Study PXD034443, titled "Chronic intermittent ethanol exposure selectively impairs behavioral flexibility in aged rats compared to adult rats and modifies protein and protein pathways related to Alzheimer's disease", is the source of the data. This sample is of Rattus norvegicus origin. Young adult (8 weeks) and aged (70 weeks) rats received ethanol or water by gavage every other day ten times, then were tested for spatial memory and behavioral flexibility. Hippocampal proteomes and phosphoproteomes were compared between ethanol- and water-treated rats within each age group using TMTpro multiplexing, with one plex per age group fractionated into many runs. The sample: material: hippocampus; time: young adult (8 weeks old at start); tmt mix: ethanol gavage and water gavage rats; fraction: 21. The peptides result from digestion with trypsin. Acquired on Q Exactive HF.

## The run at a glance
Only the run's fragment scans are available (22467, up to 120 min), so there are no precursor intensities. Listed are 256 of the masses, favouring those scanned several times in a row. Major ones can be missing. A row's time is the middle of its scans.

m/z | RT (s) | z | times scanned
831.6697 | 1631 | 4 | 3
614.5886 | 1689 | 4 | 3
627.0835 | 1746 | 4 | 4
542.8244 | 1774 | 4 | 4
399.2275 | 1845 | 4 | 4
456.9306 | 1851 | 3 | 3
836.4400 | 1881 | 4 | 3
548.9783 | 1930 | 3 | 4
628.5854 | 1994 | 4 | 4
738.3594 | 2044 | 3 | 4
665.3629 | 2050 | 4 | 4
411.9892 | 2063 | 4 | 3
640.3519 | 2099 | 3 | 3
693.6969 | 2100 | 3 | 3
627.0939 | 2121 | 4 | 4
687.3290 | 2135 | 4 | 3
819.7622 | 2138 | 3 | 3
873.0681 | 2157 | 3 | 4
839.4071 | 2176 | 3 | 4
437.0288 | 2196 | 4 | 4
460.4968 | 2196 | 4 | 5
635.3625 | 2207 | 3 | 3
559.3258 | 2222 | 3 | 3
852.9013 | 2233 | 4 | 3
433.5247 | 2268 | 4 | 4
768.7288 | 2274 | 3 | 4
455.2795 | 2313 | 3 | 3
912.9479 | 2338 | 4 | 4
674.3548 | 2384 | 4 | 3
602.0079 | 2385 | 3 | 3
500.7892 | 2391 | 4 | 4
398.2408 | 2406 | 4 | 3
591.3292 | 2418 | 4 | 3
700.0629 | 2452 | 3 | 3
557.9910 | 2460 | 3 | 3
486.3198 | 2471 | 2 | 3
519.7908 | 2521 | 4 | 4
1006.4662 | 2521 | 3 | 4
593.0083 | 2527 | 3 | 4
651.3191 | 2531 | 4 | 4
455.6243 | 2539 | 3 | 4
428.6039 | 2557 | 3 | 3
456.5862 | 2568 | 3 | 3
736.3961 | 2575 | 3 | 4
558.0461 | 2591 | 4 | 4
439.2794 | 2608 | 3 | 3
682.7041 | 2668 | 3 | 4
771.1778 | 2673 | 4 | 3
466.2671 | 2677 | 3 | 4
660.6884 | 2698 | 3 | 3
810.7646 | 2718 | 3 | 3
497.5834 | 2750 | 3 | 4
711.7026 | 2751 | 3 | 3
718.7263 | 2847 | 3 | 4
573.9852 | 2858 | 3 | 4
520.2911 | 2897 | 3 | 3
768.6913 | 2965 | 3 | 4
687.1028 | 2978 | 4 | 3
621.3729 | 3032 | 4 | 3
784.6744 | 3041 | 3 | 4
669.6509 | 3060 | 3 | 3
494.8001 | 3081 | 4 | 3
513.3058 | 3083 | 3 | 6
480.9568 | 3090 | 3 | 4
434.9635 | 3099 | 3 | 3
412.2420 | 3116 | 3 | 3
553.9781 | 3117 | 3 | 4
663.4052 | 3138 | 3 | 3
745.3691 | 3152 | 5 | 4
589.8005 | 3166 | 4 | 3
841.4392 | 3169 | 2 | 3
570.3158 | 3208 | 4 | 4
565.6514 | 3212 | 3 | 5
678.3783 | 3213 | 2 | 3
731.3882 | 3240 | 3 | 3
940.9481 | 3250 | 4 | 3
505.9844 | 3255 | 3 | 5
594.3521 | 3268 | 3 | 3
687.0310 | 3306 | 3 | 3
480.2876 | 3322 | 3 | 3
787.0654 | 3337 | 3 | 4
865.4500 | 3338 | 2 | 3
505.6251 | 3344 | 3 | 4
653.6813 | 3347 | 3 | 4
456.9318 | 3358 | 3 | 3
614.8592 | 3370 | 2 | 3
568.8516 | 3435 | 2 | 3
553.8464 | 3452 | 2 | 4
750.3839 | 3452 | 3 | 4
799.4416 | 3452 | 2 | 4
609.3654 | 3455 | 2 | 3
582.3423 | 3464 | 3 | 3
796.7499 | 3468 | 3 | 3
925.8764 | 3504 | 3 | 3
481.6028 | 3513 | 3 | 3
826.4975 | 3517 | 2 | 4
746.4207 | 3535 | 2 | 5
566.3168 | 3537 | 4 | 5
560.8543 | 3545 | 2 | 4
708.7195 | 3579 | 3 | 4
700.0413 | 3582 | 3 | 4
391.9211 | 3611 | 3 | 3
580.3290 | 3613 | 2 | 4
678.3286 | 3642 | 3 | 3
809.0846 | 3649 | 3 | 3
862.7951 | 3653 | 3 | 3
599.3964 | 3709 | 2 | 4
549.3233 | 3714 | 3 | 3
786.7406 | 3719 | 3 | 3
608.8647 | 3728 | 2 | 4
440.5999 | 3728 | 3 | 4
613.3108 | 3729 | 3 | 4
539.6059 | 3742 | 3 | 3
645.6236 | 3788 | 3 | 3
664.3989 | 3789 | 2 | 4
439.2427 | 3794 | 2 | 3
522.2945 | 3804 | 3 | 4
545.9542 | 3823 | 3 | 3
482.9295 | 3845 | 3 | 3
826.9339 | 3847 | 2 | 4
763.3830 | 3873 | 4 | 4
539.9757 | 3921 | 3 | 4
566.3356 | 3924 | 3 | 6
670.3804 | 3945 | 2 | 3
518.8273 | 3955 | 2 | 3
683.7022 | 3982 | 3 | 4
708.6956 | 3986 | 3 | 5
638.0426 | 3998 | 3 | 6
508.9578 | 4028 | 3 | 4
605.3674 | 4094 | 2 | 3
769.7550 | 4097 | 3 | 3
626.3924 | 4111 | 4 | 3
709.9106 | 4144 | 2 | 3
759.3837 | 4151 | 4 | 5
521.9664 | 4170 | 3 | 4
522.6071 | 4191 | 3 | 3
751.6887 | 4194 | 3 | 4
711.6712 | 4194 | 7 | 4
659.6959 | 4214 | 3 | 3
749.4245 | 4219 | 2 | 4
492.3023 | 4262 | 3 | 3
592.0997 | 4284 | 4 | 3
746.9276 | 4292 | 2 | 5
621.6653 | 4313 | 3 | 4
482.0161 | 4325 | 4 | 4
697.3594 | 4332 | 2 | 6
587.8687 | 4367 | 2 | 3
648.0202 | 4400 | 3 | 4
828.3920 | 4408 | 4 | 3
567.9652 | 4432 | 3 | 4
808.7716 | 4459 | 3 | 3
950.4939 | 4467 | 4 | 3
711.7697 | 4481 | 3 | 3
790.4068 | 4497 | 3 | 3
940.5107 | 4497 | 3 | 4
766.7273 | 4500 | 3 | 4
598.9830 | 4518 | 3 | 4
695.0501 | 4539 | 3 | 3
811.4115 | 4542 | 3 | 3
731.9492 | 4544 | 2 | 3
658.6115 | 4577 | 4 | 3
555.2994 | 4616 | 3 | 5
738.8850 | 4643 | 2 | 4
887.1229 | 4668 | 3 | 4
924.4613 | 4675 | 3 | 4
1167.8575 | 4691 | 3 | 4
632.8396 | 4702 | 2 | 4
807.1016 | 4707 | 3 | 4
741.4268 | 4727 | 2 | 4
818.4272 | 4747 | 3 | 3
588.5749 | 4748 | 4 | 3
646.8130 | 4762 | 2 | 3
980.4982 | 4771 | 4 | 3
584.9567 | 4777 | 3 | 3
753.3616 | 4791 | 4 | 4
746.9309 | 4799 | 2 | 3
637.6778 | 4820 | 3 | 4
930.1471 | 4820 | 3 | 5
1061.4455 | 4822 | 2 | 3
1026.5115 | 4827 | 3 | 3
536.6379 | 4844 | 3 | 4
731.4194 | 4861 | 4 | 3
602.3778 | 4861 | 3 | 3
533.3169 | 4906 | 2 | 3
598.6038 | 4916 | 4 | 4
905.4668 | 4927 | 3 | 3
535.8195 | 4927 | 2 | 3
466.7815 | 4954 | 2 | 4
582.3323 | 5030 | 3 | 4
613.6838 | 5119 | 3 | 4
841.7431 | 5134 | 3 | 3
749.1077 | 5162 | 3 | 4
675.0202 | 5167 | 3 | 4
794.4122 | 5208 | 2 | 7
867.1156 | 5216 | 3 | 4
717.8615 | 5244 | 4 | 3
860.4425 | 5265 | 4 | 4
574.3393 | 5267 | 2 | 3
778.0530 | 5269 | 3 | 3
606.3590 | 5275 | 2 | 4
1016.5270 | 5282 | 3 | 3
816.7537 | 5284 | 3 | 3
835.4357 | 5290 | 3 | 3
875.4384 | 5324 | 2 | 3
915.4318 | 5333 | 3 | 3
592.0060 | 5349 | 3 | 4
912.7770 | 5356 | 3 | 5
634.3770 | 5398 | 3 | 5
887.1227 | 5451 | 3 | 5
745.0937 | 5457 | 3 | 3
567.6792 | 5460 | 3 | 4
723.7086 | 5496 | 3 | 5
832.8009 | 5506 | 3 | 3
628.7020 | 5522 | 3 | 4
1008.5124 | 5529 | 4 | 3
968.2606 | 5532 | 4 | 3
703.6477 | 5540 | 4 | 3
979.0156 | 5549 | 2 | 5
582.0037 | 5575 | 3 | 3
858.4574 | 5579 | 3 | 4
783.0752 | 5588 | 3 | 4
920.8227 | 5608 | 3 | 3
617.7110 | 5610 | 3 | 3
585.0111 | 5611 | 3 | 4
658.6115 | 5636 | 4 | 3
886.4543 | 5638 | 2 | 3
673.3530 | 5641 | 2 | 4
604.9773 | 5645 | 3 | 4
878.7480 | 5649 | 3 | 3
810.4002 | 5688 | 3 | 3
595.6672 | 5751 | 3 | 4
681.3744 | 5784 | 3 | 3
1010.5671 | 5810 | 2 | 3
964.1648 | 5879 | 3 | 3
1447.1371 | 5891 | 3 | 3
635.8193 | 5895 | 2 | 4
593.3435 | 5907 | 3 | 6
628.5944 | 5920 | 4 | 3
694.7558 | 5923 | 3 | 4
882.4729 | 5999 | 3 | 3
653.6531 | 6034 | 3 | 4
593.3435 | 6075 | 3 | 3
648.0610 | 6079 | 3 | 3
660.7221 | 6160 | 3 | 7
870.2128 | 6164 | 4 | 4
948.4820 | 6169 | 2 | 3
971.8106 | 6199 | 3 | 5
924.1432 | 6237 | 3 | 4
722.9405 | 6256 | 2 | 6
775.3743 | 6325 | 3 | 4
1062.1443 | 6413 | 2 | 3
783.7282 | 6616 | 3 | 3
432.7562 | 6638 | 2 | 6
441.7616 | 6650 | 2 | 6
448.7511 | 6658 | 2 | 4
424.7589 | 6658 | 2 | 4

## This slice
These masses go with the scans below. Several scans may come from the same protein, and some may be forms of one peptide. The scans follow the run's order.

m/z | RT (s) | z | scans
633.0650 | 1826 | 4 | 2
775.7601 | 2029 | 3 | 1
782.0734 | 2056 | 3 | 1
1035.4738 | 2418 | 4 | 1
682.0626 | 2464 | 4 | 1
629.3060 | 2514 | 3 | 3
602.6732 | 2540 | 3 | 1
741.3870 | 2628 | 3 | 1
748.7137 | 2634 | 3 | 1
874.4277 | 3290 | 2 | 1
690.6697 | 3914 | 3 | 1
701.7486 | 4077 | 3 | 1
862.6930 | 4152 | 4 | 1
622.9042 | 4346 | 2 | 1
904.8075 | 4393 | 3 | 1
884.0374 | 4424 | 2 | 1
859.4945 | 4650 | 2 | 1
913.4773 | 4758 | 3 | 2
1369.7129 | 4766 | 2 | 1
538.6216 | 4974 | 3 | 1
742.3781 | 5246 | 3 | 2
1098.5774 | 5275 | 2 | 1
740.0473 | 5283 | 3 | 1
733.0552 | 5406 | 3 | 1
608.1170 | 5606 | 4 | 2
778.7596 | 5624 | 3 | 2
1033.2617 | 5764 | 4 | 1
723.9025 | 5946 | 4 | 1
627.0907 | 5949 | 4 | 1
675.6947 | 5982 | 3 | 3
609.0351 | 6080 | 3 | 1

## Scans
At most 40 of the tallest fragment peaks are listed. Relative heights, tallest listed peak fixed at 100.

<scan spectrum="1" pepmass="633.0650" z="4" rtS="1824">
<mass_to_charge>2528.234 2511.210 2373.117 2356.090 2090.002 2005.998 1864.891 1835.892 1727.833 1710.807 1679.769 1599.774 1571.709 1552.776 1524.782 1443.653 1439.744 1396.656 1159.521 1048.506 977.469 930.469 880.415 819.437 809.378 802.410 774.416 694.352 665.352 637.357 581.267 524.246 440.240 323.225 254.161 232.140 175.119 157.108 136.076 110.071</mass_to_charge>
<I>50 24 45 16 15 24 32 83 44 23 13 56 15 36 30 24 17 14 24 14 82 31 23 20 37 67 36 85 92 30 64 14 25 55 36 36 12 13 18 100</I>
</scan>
Potential peptides:
  (tmtpro)-RPWPQHQC(cam)SAPADLGYEGR (confidence 99%)
Fragment annotation:
ion	m/z
H immonium	110.07
Y immonium	136.08
y1-H2O+	157.11
y1+	175.12
y2+	232.14
y4+	524.25
y5+	581.27
y6+	694.35
y7+	809.38
y8+	880.42
y9+	977.47
y10+	1048.51
a10+	1524.78
b10+	1552.78
b13+	1835.89
b15+	2006.00

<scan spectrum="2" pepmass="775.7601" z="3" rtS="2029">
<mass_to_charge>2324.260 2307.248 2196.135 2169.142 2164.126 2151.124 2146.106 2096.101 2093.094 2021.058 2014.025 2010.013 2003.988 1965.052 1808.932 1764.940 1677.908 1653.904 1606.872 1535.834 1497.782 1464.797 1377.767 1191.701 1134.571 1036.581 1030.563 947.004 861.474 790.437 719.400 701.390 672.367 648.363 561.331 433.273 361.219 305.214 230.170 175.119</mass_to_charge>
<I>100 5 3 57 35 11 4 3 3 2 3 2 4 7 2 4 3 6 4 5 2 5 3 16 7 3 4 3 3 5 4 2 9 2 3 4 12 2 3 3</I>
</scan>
Potential peptides:
  (tmtpro)-QQSAAASADSK(tmtpro)PVDVSR (confidence 99%)
Fragment annotation:
ion	m/z
y1+	175.12
intact tag	305.21
y3+	361.22
b1+	433.27
b2+	561.33
b3+	648.36
y6+	672.37
b4-H2O+	701.39
b4+	719.40
b5+	790.44
b6+	861.47
y16++	947.00
b9+	1134.57
y8+	1191.70
y10+	1377.77
y11+	1464.80
y12+	1535.83
y13+	1606.87
b11+	1653.90
y14+	1677.91
y15+	1764.94
b14+	1965.05

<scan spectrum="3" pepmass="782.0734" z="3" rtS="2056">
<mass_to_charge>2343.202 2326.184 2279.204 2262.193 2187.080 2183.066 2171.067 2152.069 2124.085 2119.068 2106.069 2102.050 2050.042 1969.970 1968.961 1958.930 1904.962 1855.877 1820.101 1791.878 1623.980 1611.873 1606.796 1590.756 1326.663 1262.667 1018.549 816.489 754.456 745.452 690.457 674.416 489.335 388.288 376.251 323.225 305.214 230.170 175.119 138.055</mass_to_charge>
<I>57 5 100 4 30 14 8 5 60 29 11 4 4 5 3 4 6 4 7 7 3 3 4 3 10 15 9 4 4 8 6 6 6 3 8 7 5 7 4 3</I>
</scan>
Potential peptides:
  (tmtpro)-ALGQAASDSSGPEDM(ox)K(tmtpro)R (confidence 99%)
Fragment annotation:
ion	m/z
y1+	175.12
intact tag	305.21
b1+	376.25
b2+	489.34
b4+	674.42
y3-CH4SO+	690.46
b5+	745.45
y3+	754.46
b6+	816.49
b8+	1018.55
y9-CH4SO+	1262.67
y9+	1326.66
b14+	1590.76
y13-CH4SO+	1606.80
y15-CH4SO+	1791.88
y15+	1855.88
y16-CH4SO+	1904.96
y16+	1968.96
y16+ iso1	1969.97
b16-H2O+	2152.07

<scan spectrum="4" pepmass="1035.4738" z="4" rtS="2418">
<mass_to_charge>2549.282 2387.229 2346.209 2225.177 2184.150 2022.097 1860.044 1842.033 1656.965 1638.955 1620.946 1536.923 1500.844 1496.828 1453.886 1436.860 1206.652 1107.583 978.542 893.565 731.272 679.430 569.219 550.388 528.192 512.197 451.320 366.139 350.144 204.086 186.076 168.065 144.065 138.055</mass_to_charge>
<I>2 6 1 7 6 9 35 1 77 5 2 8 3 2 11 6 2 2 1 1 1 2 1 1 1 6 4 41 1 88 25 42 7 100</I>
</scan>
Potential peptides:
  (tmtpro)-ANATIEVK(tmtpro) with an N-glycan of about 2685 Da, composition not settled (confidence 90%)
Fragment annotation:
ion	m/z
HexNAc fragment oxonium	138.06
HexNAc fragment oxonium	144.07
HexNAc-2H2O oxonium	168.07
HexNAc-H2O oxonium	186.08
HexNAc oxonium	204.09
HexHexNAc oxonium	366.14
y1+	451.32
Hex2HexNAc oxonium	528.19
y2+	550.39
y3+	679.43
y5+	893.57
Y0+	1453.89
Y1+	1656.97
Y2+	1860.04
Y3+	2022.10
Y4+	2184.15
Y5+	2346.21

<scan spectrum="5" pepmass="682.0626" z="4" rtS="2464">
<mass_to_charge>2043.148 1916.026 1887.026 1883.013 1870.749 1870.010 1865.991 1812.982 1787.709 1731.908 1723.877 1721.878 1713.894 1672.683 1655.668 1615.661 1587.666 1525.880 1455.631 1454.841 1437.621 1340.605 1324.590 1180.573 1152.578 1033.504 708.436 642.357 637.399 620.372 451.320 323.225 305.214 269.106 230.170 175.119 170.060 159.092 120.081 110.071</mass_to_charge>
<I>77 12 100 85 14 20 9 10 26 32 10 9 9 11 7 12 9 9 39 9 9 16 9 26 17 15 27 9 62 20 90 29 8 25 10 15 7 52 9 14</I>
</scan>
Potential peptides:
  (tmtpro)-MHTSTGGGFC(cam)DC(cam)GDTEAWK(tmtpro) (confidence 99%)
Fragment annotation:
ion	m/z
H immonium	110.07
F immonium	120.08
W immonium	159.09
intact tag	305.21
y1+	451.32
y2-NH3+	620.37
y2+	637.40
y3+	708.44
b8+	1033.50
a9+	1152.58
b9+	1180.57
b10+	1340.61
b11-H2O+	1437.62
b11+	1455.63
a12+	1587.67
b12+	1615.66
b13+	1672.68
b14+	1787.71
b15-H2O+	1870.75

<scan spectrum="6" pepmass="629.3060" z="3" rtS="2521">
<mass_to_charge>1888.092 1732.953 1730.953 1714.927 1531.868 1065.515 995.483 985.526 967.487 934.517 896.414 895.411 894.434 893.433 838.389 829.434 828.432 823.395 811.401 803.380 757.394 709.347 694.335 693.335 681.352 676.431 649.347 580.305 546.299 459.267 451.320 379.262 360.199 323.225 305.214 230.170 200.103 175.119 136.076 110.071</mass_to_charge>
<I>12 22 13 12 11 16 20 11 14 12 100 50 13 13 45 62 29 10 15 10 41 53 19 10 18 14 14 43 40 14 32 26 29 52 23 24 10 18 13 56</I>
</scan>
Potential peptides: none found

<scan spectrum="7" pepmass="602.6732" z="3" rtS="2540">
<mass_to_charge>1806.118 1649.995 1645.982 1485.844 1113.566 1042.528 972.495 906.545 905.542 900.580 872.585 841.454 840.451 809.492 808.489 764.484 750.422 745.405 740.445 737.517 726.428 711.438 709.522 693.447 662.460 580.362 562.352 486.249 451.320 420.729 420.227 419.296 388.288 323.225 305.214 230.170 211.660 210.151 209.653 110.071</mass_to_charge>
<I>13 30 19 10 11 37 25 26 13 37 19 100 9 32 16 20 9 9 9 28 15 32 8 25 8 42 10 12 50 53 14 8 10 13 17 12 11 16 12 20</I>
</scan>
Potential peptides:
  (tmtpro)-K(tmtpro)DDDASDK(tmtpro) (confidence 45%)
Fragment annotation:
ion	m/z
intact tag	305.21
y5++	420.23
y1+	451.32
a1+	709.52
b1+	737.52

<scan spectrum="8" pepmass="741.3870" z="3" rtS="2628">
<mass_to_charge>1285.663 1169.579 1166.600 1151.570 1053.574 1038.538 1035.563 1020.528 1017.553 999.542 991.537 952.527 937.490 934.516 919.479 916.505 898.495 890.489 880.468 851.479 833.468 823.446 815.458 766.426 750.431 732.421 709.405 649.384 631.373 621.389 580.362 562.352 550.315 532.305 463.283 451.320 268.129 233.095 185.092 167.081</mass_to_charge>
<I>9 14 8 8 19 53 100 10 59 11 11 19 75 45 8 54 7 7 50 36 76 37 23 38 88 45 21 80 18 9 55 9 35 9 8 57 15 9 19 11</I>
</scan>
Potential peptides:
  (tmtpro)-SASVTTTTMTGGGGEEK(tmtpro) (confidence 99%)
Fragment annotation:
ion	m/z
int. TM	233.10
y1+	451.32
b2+	463.28
b3-H2O+	532.31
b3+	550.32
y2-H2O+	562.35
y2+	580.36
a4+	621.39
b4-H2O+	631.37
b4+	649.38
y3+	709.41
b5-H2O+	732.42
b5+	750.43
y4+	766.43
y5+	823.45
b6-H2O+	833.47
b6+	851.48
y6+	880.47
y7-H2O+	919.48
b7-H2O+	934.52
y7+	937.49
b7+	952.53
y8-H2O+	1020.53
b8-H2O+	1035.56
y8+	1038.54
b8+	1053.57
y9-H2O+	1151.57
b9-H2O+	1166.60
y9+	1169.58
b10+	1285.66

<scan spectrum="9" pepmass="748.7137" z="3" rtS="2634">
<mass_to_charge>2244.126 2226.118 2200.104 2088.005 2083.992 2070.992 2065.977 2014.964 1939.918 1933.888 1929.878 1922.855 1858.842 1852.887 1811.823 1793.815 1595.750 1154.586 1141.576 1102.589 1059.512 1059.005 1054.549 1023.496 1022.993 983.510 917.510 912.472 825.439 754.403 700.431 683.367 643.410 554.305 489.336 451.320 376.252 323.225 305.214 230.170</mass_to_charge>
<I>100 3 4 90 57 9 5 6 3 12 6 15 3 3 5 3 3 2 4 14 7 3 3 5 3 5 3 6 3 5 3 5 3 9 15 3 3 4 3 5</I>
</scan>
Potential peptides: not identified

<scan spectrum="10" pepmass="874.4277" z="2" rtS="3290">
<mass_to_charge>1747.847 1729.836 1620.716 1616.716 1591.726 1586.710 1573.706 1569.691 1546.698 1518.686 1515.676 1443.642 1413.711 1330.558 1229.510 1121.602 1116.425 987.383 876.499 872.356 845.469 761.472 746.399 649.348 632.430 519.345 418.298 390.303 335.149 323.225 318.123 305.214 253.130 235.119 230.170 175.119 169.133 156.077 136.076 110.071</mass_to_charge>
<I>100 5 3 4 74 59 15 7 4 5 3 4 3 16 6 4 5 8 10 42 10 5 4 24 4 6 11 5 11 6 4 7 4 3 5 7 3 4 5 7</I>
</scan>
Potential peptides:
  (tmtpro)-LTLEDSGTYEC(cam)R (confidence 99%)
Fragment annotation:
ion	m/z
Y immonium	136.08
y1+	175.12
intact tag	305.21
y2-NH3+	318.12
y2+	335.15
a1+	390.30
b1+	418.30
b2+	519.35
b3+	632.43
b4+	761.47
y7+	872.36
b5+	876.50
y8+	987.38
y9+	1116.43
b8+	1121.60
y10+	1229.51
y11+	1330.56
b10+	1413.71
precursor+	1747.85

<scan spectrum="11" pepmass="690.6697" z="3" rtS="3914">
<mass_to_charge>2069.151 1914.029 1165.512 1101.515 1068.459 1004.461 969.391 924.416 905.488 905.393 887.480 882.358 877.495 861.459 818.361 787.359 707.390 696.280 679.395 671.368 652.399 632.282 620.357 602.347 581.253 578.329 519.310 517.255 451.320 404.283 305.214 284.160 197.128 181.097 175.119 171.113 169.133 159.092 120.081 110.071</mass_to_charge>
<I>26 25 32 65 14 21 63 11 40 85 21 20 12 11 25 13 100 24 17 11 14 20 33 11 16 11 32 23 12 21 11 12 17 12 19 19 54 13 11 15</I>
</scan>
Potential peptides:
  (tmtpro)-VDTSPTPVSWDVM(ox)C(cam)R (confidence 99%)
Fragment annotation:
ion	m/z
W immonium	159.09
int. PV-CO	169.13
y1+	175.12
int. PV	197.13
int. PVS	284.16
intact tag	305.21
b1+	404.28
y4-CH4SO+	517.26
b2+	519.31
y4+	581.25
b3-H2O+	602.35
b3+	620.36
y5-CH4SO+	632.28
a4+	679.40
y5+	696.28
b4+	707.39
y6-CH4SO+	818.36
a6+	877.50
y6+	882.36
b6-H2O+	887.48
y7-CH4SO+	905.39
b6+	905.49
y7+	969.39
y8-CH4SO+	1004.46
y8+	1068.46
y9-CH4SO+	1101.52
y9+	1165.51

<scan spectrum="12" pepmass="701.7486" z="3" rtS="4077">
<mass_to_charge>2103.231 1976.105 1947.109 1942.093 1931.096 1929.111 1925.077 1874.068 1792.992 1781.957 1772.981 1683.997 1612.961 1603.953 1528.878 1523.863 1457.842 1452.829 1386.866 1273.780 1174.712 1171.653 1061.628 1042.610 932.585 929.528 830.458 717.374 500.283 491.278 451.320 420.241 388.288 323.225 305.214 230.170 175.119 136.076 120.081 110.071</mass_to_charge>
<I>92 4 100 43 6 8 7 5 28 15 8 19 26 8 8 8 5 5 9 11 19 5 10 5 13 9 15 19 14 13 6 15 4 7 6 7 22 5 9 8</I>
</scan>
Potential peptides:
  (tmtpro)-DAPELVLEK(tmtpro)PLDR (confidence 99%)
Fragment annotation:
ion	m/z
y1+	175.12
intact tag	305.21
b1+	420.24
b2+	491.28
y4+	500.28
b4+	717.37
b5+	830.46
b6+	929.53
y5+	932.59
b7+	1042.61
y6+	1061.63
b8+	1171.65
y7+	1174.71
y8+	1273.78
y9+	1386.87
b9+	1603.95
y11+	1612.96
y12+	1684.00
b12+	1929.11
precursor+	2103.23

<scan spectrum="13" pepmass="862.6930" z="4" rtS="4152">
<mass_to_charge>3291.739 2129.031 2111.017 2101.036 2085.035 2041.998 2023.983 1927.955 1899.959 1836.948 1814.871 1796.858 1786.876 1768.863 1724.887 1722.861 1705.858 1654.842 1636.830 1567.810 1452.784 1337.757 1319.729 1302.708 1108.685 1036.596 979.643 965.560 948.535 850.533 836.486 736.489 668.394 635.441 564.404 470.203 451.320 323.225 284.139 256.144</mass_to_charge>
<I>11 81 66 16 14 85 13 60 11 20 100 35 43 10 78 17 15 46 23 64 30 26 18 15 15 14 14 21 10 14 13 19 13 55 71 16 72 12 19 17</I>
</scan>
Potential peptides:
  (tmtpro)-K(tmtpro)LEENDDDSC(cam)LNSPWADNTALK(tmtpro) (confidence 99%)
Fragment annotation:
ion	m/z
int. PW-CO	256.14
int. PW	284.14
y1+	451.32
int. PWAD	470.20
y2+	564.40
y3+	635.44
y4+	736.49
y5+	850.53
y6-NH3+	948.54
y6+	965.56
b3+	979.64
y7+	1036.60
b4+	1108.69
y9-NH3+	1302.71
y9+	1319.73
b6+	1337.76
b7+	1452.78
b8+	1567.81
b9-H2O+	1636.83
b9+	1654.84
a10+	1786.88
b10-H2O+	1796.86
b10+	1814.87
a11+	1899.96
b11+	1927.96
b12-H2O+	2023.98
b12+	2042.00
a13+	2101.04
y16+	2111.02
b13+	2129.03

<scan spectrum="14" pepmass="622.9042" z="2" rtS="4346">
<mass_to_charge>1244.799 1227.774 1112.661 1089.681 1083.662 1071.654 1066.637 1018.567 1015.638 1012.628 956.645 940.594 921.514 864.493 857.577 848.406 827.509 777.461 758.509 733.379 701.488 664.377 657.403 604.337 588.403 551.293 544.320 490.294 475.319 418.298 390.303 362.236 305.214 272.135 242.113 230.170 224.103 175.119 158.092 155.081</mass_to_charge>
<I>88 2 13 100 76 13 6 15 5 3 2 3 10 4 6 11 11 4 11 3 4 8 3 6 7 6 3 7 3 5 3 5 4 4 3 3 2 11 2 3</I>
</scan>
Potential peptides:
  (tmtpro)-LGIIGVVNR (confidence 99%)
Fragment annotation:
ion	m/z
y1-NH3+	158.09
y1+	175.12
y2-NH3+	272.14
intact tag	305.21
a1+	390.30
b1+	418.30
b2+	475.32
y5+	544.32
b3+	588.40
y6+	657.40
b4+	701.49
b5+	758.51
y8+	827.51
b6+	857.58
b7+	956.65
precursor+	1244.80

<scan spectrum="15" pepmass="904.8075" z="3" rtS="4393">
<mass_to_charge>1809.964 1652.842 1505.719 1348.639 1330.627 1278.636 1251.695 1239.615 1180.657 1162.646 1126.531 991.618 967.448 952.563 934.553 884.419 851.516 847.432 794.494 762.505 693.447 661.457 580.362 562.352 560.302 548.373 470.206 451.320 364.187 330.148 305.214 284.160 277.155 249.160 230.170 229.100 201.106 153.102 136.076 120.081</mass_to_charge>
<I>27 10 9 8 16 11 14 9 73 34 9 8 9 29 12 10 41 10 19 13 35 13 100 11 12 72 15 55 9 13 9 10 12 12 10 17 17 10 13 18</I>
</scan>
Potential peptides: unknown

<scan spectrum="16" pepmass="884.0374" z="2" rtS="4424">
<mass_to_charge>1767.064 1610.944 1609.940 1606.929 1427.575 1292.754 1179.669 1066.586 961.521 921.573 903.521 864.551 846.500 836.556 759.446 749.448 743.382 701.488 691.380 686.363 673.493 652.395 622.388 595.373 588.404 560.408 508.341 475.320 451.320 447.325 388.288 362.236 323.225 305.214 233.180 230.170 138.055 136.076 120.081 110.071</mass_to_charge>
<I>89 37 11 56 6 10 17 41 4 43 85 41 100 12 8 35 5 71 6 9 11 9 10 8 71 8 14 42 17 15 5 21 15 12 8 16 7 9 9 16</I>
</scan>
Potential peptides:
  (tmtpro)-GILLYGPPGSGK(tmtpro) (confidence 75%)
Fragment annotation:
ion	m/z
Y immonium	136.08
intact tag	305.21
b1+	362.24
a2+	447.33
y1+	451.32
b2+	475.32
y2+	508.34
a3+	560.41
b3+	588.40
y3+	595.37
y4+	652.40
a4+	673.49
b4+	701.49
y5+	749.45
a5+	836.56
y6+	846.50
b5+	864.55
y7+	903.52
b6+	921.57
y8+	1066.59
y9+	1179.67
y10+	1292.75
precursor+	1767.06

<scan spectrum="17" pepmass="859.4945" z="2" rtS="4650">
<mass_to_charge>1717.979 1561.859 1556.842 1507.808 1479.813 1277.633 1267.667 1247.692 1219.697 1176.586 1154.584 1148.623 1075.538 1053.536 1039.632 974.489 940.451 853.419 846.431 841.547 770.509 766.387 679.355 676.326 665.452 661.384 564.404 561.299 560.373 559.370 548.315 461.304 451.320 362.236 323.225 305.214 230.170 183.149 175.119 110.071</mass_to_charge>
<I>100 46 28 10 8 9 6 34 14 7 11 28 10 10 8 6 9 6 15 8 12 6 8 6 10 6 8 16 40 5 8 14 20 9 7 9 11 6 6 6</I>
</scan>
Potential peptides:
  (tmtpro)-GWMSSSLTLK(tmtpro) (confidence 99%)
Fragment annotation:
ion	m/z
intact tag	305.21
b1+	362.24
y1+	451.32
b2+	548.32
y2+	564.40
y3+	665.45
b3+	679.36
b4+	766.39
b5+	853.42
b6+	940.45
y7+	1039.63
b7+	1053.54
b8+	1154.58
b9+	1267.67
precursor+	1717.98

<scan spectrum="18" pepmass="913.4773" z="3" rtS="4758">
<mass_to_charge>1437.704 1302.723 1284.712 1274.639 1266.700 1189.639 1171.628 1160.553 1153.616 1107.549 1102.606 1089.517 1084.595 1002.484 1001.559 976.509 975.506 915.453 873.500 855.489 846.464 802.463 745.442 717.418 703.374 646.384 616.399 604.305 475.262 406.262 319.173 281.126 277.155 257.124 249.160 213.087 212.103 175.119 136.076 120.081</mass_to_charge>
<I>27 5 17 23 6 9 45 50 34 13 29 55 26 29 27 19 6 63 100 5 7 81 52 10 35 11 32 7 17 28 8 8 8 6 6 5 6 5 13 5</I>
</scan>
Potential peptides:
  (tmtpro)-TPLEGAQTSIYLASSPDVEGVSGR (confidence 99%)
Fragment annotation:
ion	m/z
Y immonium	136.08
y1+	175.12
int. PD	213.09
int. IY-CO	249.16
int. GAQ	257.12
int. IY	277.16
y3+	319.17
b1+	406.26
y5+	475.26
y6+	604.31
b3+	616.40
y7+	703.37
b4+	745.44
b5+	802.46
b6-H2O+	855.49
b6+	873.50
y9+	915.45
b7+	1001.56
y10+	1002.48
b8-H2O+	1084.60
y11+	1089.52
b8+	1102.61
y12+	1160.55
b9-H2O+	1171.63
b9+	1189.64
b10-H2O+	1284.71
b10+	1302.72

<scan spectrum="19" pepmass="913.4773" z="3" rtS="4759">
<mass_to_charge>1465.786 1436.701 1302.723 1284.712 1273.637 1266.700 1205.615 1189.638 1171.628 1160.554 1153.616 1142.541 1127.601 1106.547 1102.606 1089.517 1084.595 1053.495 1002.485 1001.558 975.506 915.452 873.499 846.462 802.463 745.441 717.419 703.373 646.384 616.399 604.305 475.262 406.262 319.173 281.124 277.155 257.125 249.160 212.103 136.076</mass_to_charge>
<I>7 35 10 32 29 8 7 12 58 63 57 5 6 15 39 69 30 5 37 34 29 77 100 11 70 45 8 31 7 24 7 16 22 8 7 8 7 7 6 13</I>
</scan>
The same precursor as scan 18 and at about the same time. Recurring here: scan 18's y3+, y5+, y6+, y7+, y9+, y10+, y11+ and y12+.
Potential peptides:
  (tmtpro)-TPLEGAQTSIYLASSPDVEGVSGR (confidence 99%)
Fragment annotation:
ion	m/z
Y immonium	136.08
int. IY-CO	249.16
int. GAQ	257.13
int. IY	277.16
y3+	319.17
b1+	406.26
y5+	475.26
y6+	604.31
b3+	616.40
y7+	703.37
b4+	745.44
b5+	802.46
b6+	873.50
y9+	915.45
b7+	1001.56
y10+	1002.49
y21-NH3++	1053.50
b8-H2O+	1084.60
y11+	1089.52
b8+	1102.61
y12-H2O+	1142.54
y12+	1160.55
b9-H2O+	1171.63
b9+	1189.64
y13+	1273.64
b10-H2O+	1284.71
b10+	1302.72
y14+	1436.70
b11+	1465.79

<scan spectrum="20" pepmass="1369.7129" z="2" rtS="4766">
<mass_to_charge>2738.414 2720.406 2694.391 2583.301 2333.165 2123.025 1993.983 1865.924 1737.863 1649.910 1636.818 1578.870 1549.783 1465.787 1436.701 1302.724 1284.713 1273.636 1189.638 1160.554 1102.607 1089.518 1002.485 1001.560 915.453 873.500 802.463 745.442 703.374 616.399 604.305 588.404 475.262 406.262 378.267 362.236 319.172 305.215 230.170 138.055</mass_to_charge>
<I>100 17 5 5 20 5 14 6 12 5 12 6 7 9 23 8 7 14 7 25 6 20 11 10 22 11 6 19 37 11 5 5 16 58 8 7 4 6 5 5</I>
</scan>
The same neutral mass as scan 18, at another charge and at about the same time. Shared peaks include scan 18's y3+, y5+, y6+, y7+, y9+, y10+, y11+ and y12+.
Potential peptides:
  (tmtpro)-TPLEGAQTSIYLASSPDVEGVSGR (confidence 99%)
Fragment annotation:
ion	m/z
intact tag	305.22
y3+	319.17
a1+	378.27
b1+	406.26
y5+	475.26
a3+	588.40
y6+	604.31
b3+	616.40
y7+	703.37
b4+	745.44
b5+	802.46
b6+	873.50
y9+	915.45
b7+	1001.56
y10+	1002.49
y11+	1089.52
b8+	1102.61
y12+	1160.55
b9+	1189.64
y13+	1273.64
b10-H2O+	1284.71
b10+	1302.72
y14+	1436.70
b11+	1465.79
y15+	1549.78
b12+	1578.87
y16+	1636.82
b13+	1649.91
y17+	1737.86
y18+	1865.92
y20+	1993.98
y21+	2123.03
y23+	2333.17
precursor+	2738.41

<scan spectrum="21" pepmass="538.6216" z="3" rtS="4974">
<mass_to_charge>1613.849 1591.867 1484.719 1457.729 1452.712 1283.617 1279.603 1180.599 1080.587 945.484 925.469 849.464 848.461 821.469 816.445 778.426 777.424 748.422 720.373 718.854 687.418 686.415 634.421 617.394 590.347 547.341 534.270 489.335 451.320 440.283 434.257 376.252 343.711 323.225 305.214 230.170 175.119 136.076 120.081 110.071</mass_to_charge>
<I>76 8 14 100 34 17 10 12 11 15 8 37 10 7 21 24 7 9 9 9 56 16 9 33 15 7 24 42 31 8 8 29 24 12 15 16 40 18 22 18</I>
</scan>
Potential peptides: no reliable match

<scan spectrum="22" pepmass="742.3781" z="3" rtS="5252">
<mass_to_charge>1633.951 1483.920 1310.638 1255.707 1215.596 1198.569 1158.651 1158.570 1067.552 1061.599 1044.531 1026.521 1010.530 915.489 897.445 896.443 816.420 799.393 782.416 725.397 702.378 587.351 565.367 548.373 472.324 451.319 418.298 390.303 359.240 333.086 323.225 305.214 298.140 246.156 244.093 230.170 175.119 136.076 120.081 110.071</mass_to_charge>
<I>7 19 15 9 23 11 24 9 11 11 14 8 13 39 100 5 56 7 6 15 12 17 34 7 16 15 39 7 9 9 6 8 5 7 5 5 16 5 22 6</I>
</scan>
Potential peptides:
  (tmtpro)-IFC(cam)GDLGNEVNDDILAR (confidence 99%)
Fragment annotation:
ion	m/z
F immonium	120.08
y1+	175.12
int. NE	244.09
y2+	246.16
intact tag	305.21
int. C(cam)GD	333.09
y3+	359.24
a1+	390.30
b1+	418.30
y4+	472.32
b2+	565.37
y5+	587.35
y6+	702.38
b3+	725.40
b4+	782.42
y7-NH3+	799.39
y7+	816.42
b5+	897.45
y8+	915.49
b6+	1010.53
y9-H2O+	1026.52
y9+	1044.53
b7+	1067.55
y10+	1158.57
y11-NH3+	1198.57
y11+	1215.60
b9+	1310.64

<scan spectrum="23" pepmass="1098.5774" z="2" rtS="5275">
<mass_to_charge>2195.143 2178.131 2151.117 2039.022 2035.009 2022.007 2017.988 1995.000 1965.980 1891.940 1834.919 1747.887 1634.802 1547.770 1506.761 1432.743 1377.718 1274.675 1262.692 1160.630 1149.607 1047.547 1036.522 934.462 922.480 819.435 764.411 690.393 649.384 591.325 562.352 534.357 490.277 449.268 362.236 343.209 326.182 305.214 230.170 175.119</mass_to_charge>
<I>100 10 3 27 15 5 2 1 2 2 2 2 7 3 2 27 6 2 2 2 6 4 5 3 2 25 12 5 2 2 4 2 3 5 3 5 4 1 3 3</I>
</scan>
Potential peptides:
  (tmtpro)-GSISDGTNILDEVTFPAR (confidence 99%)
Fragment annotation:
ion	m/z
y1+	175.12
intact tag	305.21
y3-NH3+	326.18
y3+	343.21
b1+	362.24
b2+	449.27
y4+	490.28
a3+	534.36
b3+	562.35
y5+	591.33
b4+	649.38
y6+	690.39
b5+	764.41
y7+	819.44
b7+	922.48
y8+	934.46
b8+	1036.52
y9+	1047.55
b9+	1149.61
y10+	1160.63
b10+	1262.69
y11+	1274.68
b11+	1377.72
y13+	1432.74
b12+	1506.76
y14+	1547.77
y15+	1634.80
y16+	1747.89
y17+	1834.92

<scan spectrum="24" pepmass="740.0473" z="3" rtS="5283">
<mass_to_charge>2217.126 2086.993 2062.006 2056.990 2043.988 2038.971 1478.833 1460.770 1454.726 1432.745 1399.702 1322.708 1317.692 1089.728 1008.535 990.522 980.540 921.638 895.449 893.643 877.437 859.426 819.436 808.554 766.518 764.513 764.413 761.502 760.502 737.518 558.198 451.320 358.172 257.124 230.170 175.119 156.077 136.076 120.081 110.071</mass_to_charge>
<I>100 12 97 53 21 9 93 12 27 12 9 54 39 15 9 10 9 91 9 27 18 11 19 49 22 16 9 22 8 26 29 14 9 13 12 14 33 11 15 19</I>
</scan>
Potential peptides:
  (tmtpro)-GSISDGTNILDEVTFPAR + a sodium ion in place of a proton (+21.982 Da) (site open) (confidence 35%)
  (tmtpro)-APGREGPYGRESEPQQR (confidence 20%)
Fragment annotation for the first candidate:
ion	m/z
F immonium	120.08
y1+	175.12
y7+	819.44
b11+	1399.70
y13+	1432.75

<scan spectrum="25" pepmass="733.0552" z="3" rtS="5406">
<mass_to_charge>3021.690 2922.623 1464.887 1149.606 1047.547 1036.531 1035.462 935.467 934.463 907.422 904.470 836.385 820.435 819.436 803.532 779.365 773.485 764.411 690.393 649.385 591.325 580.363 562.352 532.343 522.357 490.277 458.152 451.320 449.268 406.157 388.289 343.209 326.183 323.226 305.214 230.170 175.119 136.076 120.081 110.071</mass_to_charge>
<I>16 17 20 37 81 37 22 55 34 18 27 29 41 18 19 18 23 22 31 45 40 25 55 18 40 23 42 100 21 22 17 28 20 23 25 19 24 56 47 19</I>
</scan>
Potential peptides:
  (tmtpro)-GSISDGTNILDEVTFPAR at M+1 (confidence 99%)
Fragment annotation:
ion	m/z
F immonium	120.08
y1+	175.12
intact tag	305.21
y3-NH3+	326.18
y3+	343.21
b2+	449.27
y4+	490.28
b3+	562.35
y5+	591.33
b4+	649.39
y6+	690.39
b5+	764.41
y7+	819.44
y7+ iso1	820.44
b7-H2O+	904.47
y8+	934.46
y8+ iso1	935.47
b8+	1036.53
y9+	1047.55
b9+	1149.61

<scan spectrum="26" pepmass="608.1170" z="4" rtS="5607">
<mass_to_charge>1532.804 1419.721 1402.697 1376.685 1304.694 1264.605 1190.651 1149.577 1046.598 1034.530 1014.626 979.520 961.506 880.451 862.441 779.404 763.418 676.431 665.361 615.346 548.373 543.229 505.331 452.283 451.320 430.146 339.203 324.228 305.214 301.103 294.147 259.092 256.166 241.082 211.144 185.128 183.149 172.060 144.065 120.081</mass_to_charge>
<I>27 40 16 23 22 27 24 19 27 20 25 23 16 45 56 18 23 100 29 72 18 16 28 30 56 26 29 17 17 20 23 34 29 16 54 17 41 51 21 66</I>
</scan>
Potential peptides:
  (tmtpro)-SLC(cam)NTVIPIIPLQPQK(tmtpro) (confidence 99%)
Fragment annotation:
ion	m/z
intact tag	305.21
int. IPI	324.23
int. PLQ	339.20
y1+	451.32
int. IPLQ	452.28
b2+	505.33
b3+	665.36
y3+	676.43
b4+	779.40
b5-H2O+	862.44
b5+	880.45
b6-H2O+	961.51
b6+	979.52
y6+	1014.63

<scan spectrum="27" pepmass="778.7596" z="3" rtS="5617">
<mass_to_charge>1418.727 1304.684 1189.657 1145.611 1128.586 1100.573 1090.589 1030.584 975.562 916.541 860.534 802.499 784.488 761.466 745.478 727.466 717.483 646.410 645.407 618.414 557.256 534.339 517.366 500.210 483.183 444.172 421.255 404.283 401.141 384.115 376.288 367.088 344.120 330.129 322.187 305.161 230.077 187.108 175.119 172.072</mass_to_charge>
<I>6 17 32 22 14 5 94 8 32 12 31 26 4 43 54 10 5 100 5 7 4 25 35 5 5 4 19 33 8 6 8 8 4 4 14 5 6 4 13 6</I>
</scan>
Potential peptides:
  (tmtpro)-VIEVGNNDVDDVNIIVFR (confidence 99%)
Fragment annotation:
ion	m/z
int. GN	172.07
y1+	175.12
int. ND	230.08
y2-NH3+	305.16
y2+	322.19
int. DVD	330.13
int. NND	344.12
a1+	376.29
int. GNND	401.14
b1+	404.28
y3+	421.26
int. NDVD	444.17
b2+	517.37
y4+	534.34
a3+	618.41
b3+	646.41
a4+	717.48
b4-H2O+	727.47
b4+	745.48
y6+	761.47
b5-H2O+	784.49
b5+	802.50
y7+	860.53
b6+	916.54
y8+	975.56
b7+	1030.58
y9+	1090.59
b8-NH3+	1128.59
b8+	1145.61
y10+	1189.66
y11+	1304.68
y12+	1418.73

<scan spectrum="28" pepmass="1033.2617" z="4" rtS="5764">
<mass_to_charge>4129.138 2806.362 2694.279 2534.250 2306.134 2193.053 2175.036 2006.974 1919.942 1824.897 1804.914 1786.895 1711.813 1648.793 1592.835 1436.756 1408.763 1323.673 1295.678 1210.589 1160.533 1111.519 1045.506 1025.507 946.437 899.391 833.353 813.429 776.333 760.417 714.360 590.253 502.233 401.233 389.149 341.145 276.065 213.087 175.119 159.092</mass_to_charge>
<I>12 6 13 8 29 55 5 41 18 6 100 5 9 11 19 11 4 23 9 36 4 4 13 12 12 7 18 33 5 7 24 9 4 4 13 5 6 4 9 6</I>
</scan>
Potential peptides:
  IMRPTDVPDQGLLC(cam)DLLWSDPDK(tmtpro)DVLGWGENDR (confidence 99%)
Fragment annotation:
ion	m/z
W immonium	159.09
y1+	175.12
int. PD	213.09
int. C(cam)D	276.07
int. PDQ	341.15
int. LC(cam)D	389.15
b3+	401.23
int. LLC(cam)D	502.23
y5+	590.25
b6+	714.36
int. DPDK(tmtpro)	760.42
y6+	776.33
b7+	813.43
y7+	833.35
y8+	946.44
b9+	1025.51
y9+	1045.51
y10+	1160.53
b11+	1210.59
a12+	1295.68
b12+	1323.67
a13+	1408.76
b13+	1436.76
y11+	1592.84
b15+	1711.81
y13-H2O+	1786.90
y13+	1804.91
b16+	1824.90
y14+	1919.94
y15+	2006.97
y16-H2O+	2175.04
y16+	2193.05
y17+	2306.13
y19+	2534.25
y20+	2694.28

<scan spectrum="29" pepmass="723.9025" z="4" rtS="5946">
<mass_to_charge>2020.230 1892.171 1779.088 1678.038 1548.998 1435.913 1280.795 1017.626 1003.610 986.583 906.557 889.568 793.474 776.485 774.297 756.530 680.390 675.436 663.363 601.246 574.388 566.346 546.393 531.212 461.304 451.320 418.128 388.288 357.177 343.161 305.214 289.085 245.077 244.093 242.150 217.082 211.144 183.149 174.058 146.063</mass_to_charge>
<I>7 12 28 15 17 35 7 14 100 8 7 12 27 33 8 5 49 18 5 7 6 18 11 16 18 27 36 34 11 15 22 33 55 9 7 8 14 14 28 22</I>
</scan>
Potential peptides:
  (ac)-MDELQDVQLTEIK(tmtpro)PLLNDK(tmtpro) (confidence 99%)
Fragment annotation:
ion	m/z
a1+	146.06
b1+	174.06
int. PL-CO	183.15
int. PL	211.14
int. DE-CO	217.08
int. LQ	242.15
int. QD	244.09
int. DE	245.08
b2+	289.09
intact tag	305.21
int. QDV	343.16
int. LQD	357.18
b3+	418.13
y1+	451.32
b4+	531.21
int. IK(tmtpro)	546.39
y2+	566.35
y3-NH3+	663.36
int. EIK(tmtpro)	675.44
y3+	680.39
int. IK(tmtpro)PL	756.53
b6+	774.30
int. TEIK(tmtpro)	776.49
y4+	793.47
y5+	906.56
y6-NH3+	986.58
y6+	1003.61
y7+	1435.91
y8+	1549.00
y9+	1678.04
y10+	1779.09
y11+	1892.17
y12+	2020.23

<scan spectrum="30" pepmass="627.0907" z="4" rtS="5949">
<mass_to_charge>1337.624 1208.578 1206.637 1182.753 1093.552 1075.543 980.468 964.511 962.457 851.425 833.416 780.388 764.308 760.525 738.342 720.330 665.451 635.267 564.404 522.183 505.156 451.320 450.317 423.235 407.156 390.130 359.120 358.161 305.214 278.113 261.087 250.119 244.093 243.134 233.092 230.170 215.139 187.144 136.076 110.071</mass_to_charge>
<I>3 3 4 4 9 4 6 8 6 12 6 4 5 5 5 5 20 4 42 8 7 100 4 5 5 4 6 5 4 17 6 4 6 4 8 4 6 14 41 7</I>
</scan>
Potential peptides:
  YNEDLELEDAIHTAILTLK(tmtpro) (confidence 90%)
Fragment annotation:
ion	m/z
H immonium	110.07
Y immonium	136.08
int. LT-CO	187.14
int. LT	215.14
int. LE	243.13
int. NE	244.09
a2+	250.12
b2-NH3+	261.09
b2+	278.11
intact tag	305.21
int. EDL	358.16
int. NED	359.12
b3-NH3+	390.13
b3+	407.16
int. AIHT	423.24
y1+	451.32
b4-NH3+	505.16
b4+	522.18
y2+	564.40
b5+	635.27
y3+	665.45
y4-H2O+	760.53
b6+	764.31
y8-H2O+	1182.75

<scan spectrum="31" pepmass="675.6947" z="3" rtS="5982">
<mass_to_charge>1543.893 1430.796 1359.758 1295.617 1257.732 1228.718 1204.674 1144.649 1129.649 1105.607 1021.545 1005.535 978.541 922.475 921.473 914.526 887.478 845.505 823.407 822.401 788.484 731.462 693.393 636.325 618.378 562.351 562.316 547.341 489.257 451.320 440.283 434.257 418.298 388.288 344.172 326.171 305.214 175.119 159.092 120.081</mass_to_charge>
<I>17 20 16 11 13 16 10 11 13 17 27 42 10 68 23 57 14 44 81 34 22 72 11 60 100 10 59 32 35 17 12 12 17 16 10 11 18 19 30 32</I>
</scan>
Potential peptides:
  (tmtpro)-IEALGGC(cam)VVWFGAWR (confidence 99%)
Fragment annotation:
ion	m/z
F immonium	120.08
W immonium	159.09
y1+	175.12
intact tag	305.21
y2-NH3+	344.17
b1+	418.30
y4+	489.26
b2+	547.34
b3+	618.38
y5+	636.33
b4+	731.46
b5+	788.48
y6+	822.40
b6+	845.51
y7+	921.47
b7+	1005.54

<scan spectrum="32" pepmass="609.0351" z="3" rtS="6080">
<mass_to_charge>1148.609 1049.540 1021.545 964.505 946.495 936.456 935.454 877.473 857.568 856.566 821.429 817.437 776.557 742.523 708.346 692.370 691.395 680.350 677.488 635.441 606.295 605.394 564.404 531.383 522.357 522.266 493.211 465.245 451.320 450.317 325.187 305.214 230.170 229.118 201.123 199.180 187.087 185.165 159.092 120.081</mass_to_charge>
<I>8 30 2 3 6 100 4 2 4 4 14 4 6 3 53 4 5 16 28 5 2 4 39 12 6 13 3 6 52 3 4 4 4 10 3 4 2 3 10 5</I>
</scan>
Potential peptides:
  (tmtpro)-C(cam)GWLDLVLLK(tmtpro) (confidence 99%)
Fragment annotation:
ion	m/z
W immonium	159.09
int. LD-CO	201.12
int. LD	229.12
intact tag	305.21
y1+	451.32
b1+	465.25
b2+	522.27
y2+	564.40
y3+	677.49
a3+	680.35
b3+	708.35
y4+	776.56
b4+	821.43
b5+	936.46
a6+	1021.55
b6+	1049.54
b7+	1148.61

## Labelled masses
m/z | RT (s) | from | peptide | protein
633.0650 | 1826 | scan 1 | (tmtpro)-RPWPQHQC(cam)SAPADLGYEGR | Ppm1e
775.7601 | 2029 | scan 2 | (tmtpro)-QQSAAASADSK(tmtpro)PVDVSR | Aimp1
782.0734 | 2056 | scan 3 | (tmtpro)-ALGQAASDSSGPEDM(ox)K(tmtpro)R | Nomo1
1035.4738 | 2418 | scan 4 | (tmtpro)-ANATIEVK(tmtpro) with an N-glycan of about 2685 Da, composition not settled | Nptn
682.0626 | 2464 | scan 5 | (tmtpro)-MHTSTGGGFC(cam)DC(cam)GDTEAWK(tmtpro) | Ubr1
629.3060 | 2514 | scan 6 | no label | -
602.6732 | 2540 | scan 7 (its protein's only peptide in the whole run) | (tmtpro)-K(tmtpro)DDDASDK(tmtpro) (only a guess) | Htatsf1, if the peptide is right (rests on one peptide)
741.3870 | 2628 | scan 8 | (tmtpro)-SASVTTTTMTGGGGEEK(tmtpro) | Aimp1
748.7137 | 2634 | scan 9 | no label | -
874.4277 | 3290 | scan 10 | (tmtpro)-LTLEDSGTYEC(cam)R | Nptn
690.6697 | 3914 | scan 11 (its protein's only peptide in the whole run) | (tmtpro)-VDTSPTPVSWDVM(ox)C(cam)R | Ndufb8 (rests on one peptide)
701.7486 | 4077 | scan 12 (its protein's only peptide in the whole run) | (tmtpro)-DAPELVLEK(tmtpro)PLDR | Pcdhgb8 (rests on one peptide)
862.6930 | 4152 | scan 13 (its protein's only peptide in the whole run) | (tmtpro)-K(tmtpro)LEENDDDSC(cam)LNSPWADNTALK(tmtpro) | Cfap298 (rests on one peptide)
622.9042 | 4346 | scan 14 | (tmtpro)-LGIIGVVNR | Dnm1l
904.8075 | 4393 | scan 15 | no label | -
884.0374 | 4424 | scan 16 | (tmtpro)-GILLYGPPGSGK(tmtpro) (uncertain) | -
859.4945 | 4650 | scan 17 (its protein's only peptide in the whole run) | (tmtpro)-GWMSSSLTLK(tmtpro) | Bcam (rests on one peptide)
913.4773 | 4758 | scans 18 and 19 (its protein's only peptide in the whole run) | (tmtpro)-TPLEGAQTSIYLASSPDVEGVSGR | Rdh14 (rests on one peptide)
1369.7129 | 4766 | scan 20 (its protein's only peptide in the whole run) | (tmtpro)-TPLEGAQTSIYLASSPDVEGVSGR | Rdh14 (rests on one peptide)
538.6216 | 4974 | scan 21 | no label | -
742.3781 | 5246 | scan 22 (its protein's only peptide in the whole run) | (tmtpro)-IFC(cam)GDLGNEVNDDILAR | Rbm42 (rests on one peptide)
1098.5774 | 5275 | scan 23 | (tmtpro)-GSISDGTNILDEVTFPAR | Mlc1
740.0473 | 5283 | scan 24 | (tmtpro)-GSISDGTNILDEVTFPAR, carrying a sodium ion in place of a proton (+21.982 Da) at an undetermined site (only a guess) | Mlc1, if the peptide is right
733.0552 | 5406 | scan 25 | (tmtpro)-GSISDGTNILDEVTFPAR at M+1 | Mlc1
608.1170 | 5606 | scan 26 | (tmtpro)-SLC(cam)NTVIPIIPLQPQK(tmtpro) | Ubr1
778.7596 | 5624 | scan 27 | (tmtpro)-VIEVGNNDVDDVNIIVFR | Nomo1
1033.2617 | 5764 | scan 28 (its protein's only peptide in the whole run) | IMRPTDVPDQGLLC(cam)DLLWSDPDK(tmtpro)DVLGWGENDR | Ppp1cc (rests on one peptide)
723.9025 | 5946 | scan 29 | (ac)-MDELQDVQLTEIK(tmtpro)PLLNDK(tmtpro) | Ndrg3
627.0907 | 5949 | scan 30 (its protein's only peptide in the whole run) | YNEDLELEDAIHTAILTLK(tmtpro) | Psma2 (rests on one peptide)
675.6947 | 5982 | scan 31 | (tmtpro)-IEALGGC(cam)VVWFGAWR | Ppm1e
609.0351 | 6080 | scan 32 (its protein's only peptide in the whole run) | (tmtpro)-C(cam)GWLDLVLLK(tmtpro) | Adss2 (rests on one peptide)

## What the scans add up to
- Scans 1 and 31: 2 peptides of Protein phosphatase 1E (Ppm1e, Q80Z30). These scans cover residues 375-389 and 524-542 of its 750 residues.
- Scans 2 and 8: 2 peptides of Aminoacyl tRNA synthetase complex-interacting multifunctional protein 1 (Aimp1, Q4G079). These scans cover residues 114-130 and 147-163 of its 321 residues.
- Scans 3 and 27: 2 peptides of Nodal modulator 1 (Nomo1, D3ZSA9). These scans cover residues 1027-1044 and 1204-1220 of its 1230 residues.
- Scans 4 and 10: 2 peptides of Neuroplastin (Nptn, P97546). These scans cover residues 106-117 and 227-234 of its 393 residues.
- Scans 5 and 26: 2 peptides of E3 ubiquitin-protein ligase (Ubr1, D5MTG9). These scans cover residues 140-158 and 1205-1220 of its 1757 residues.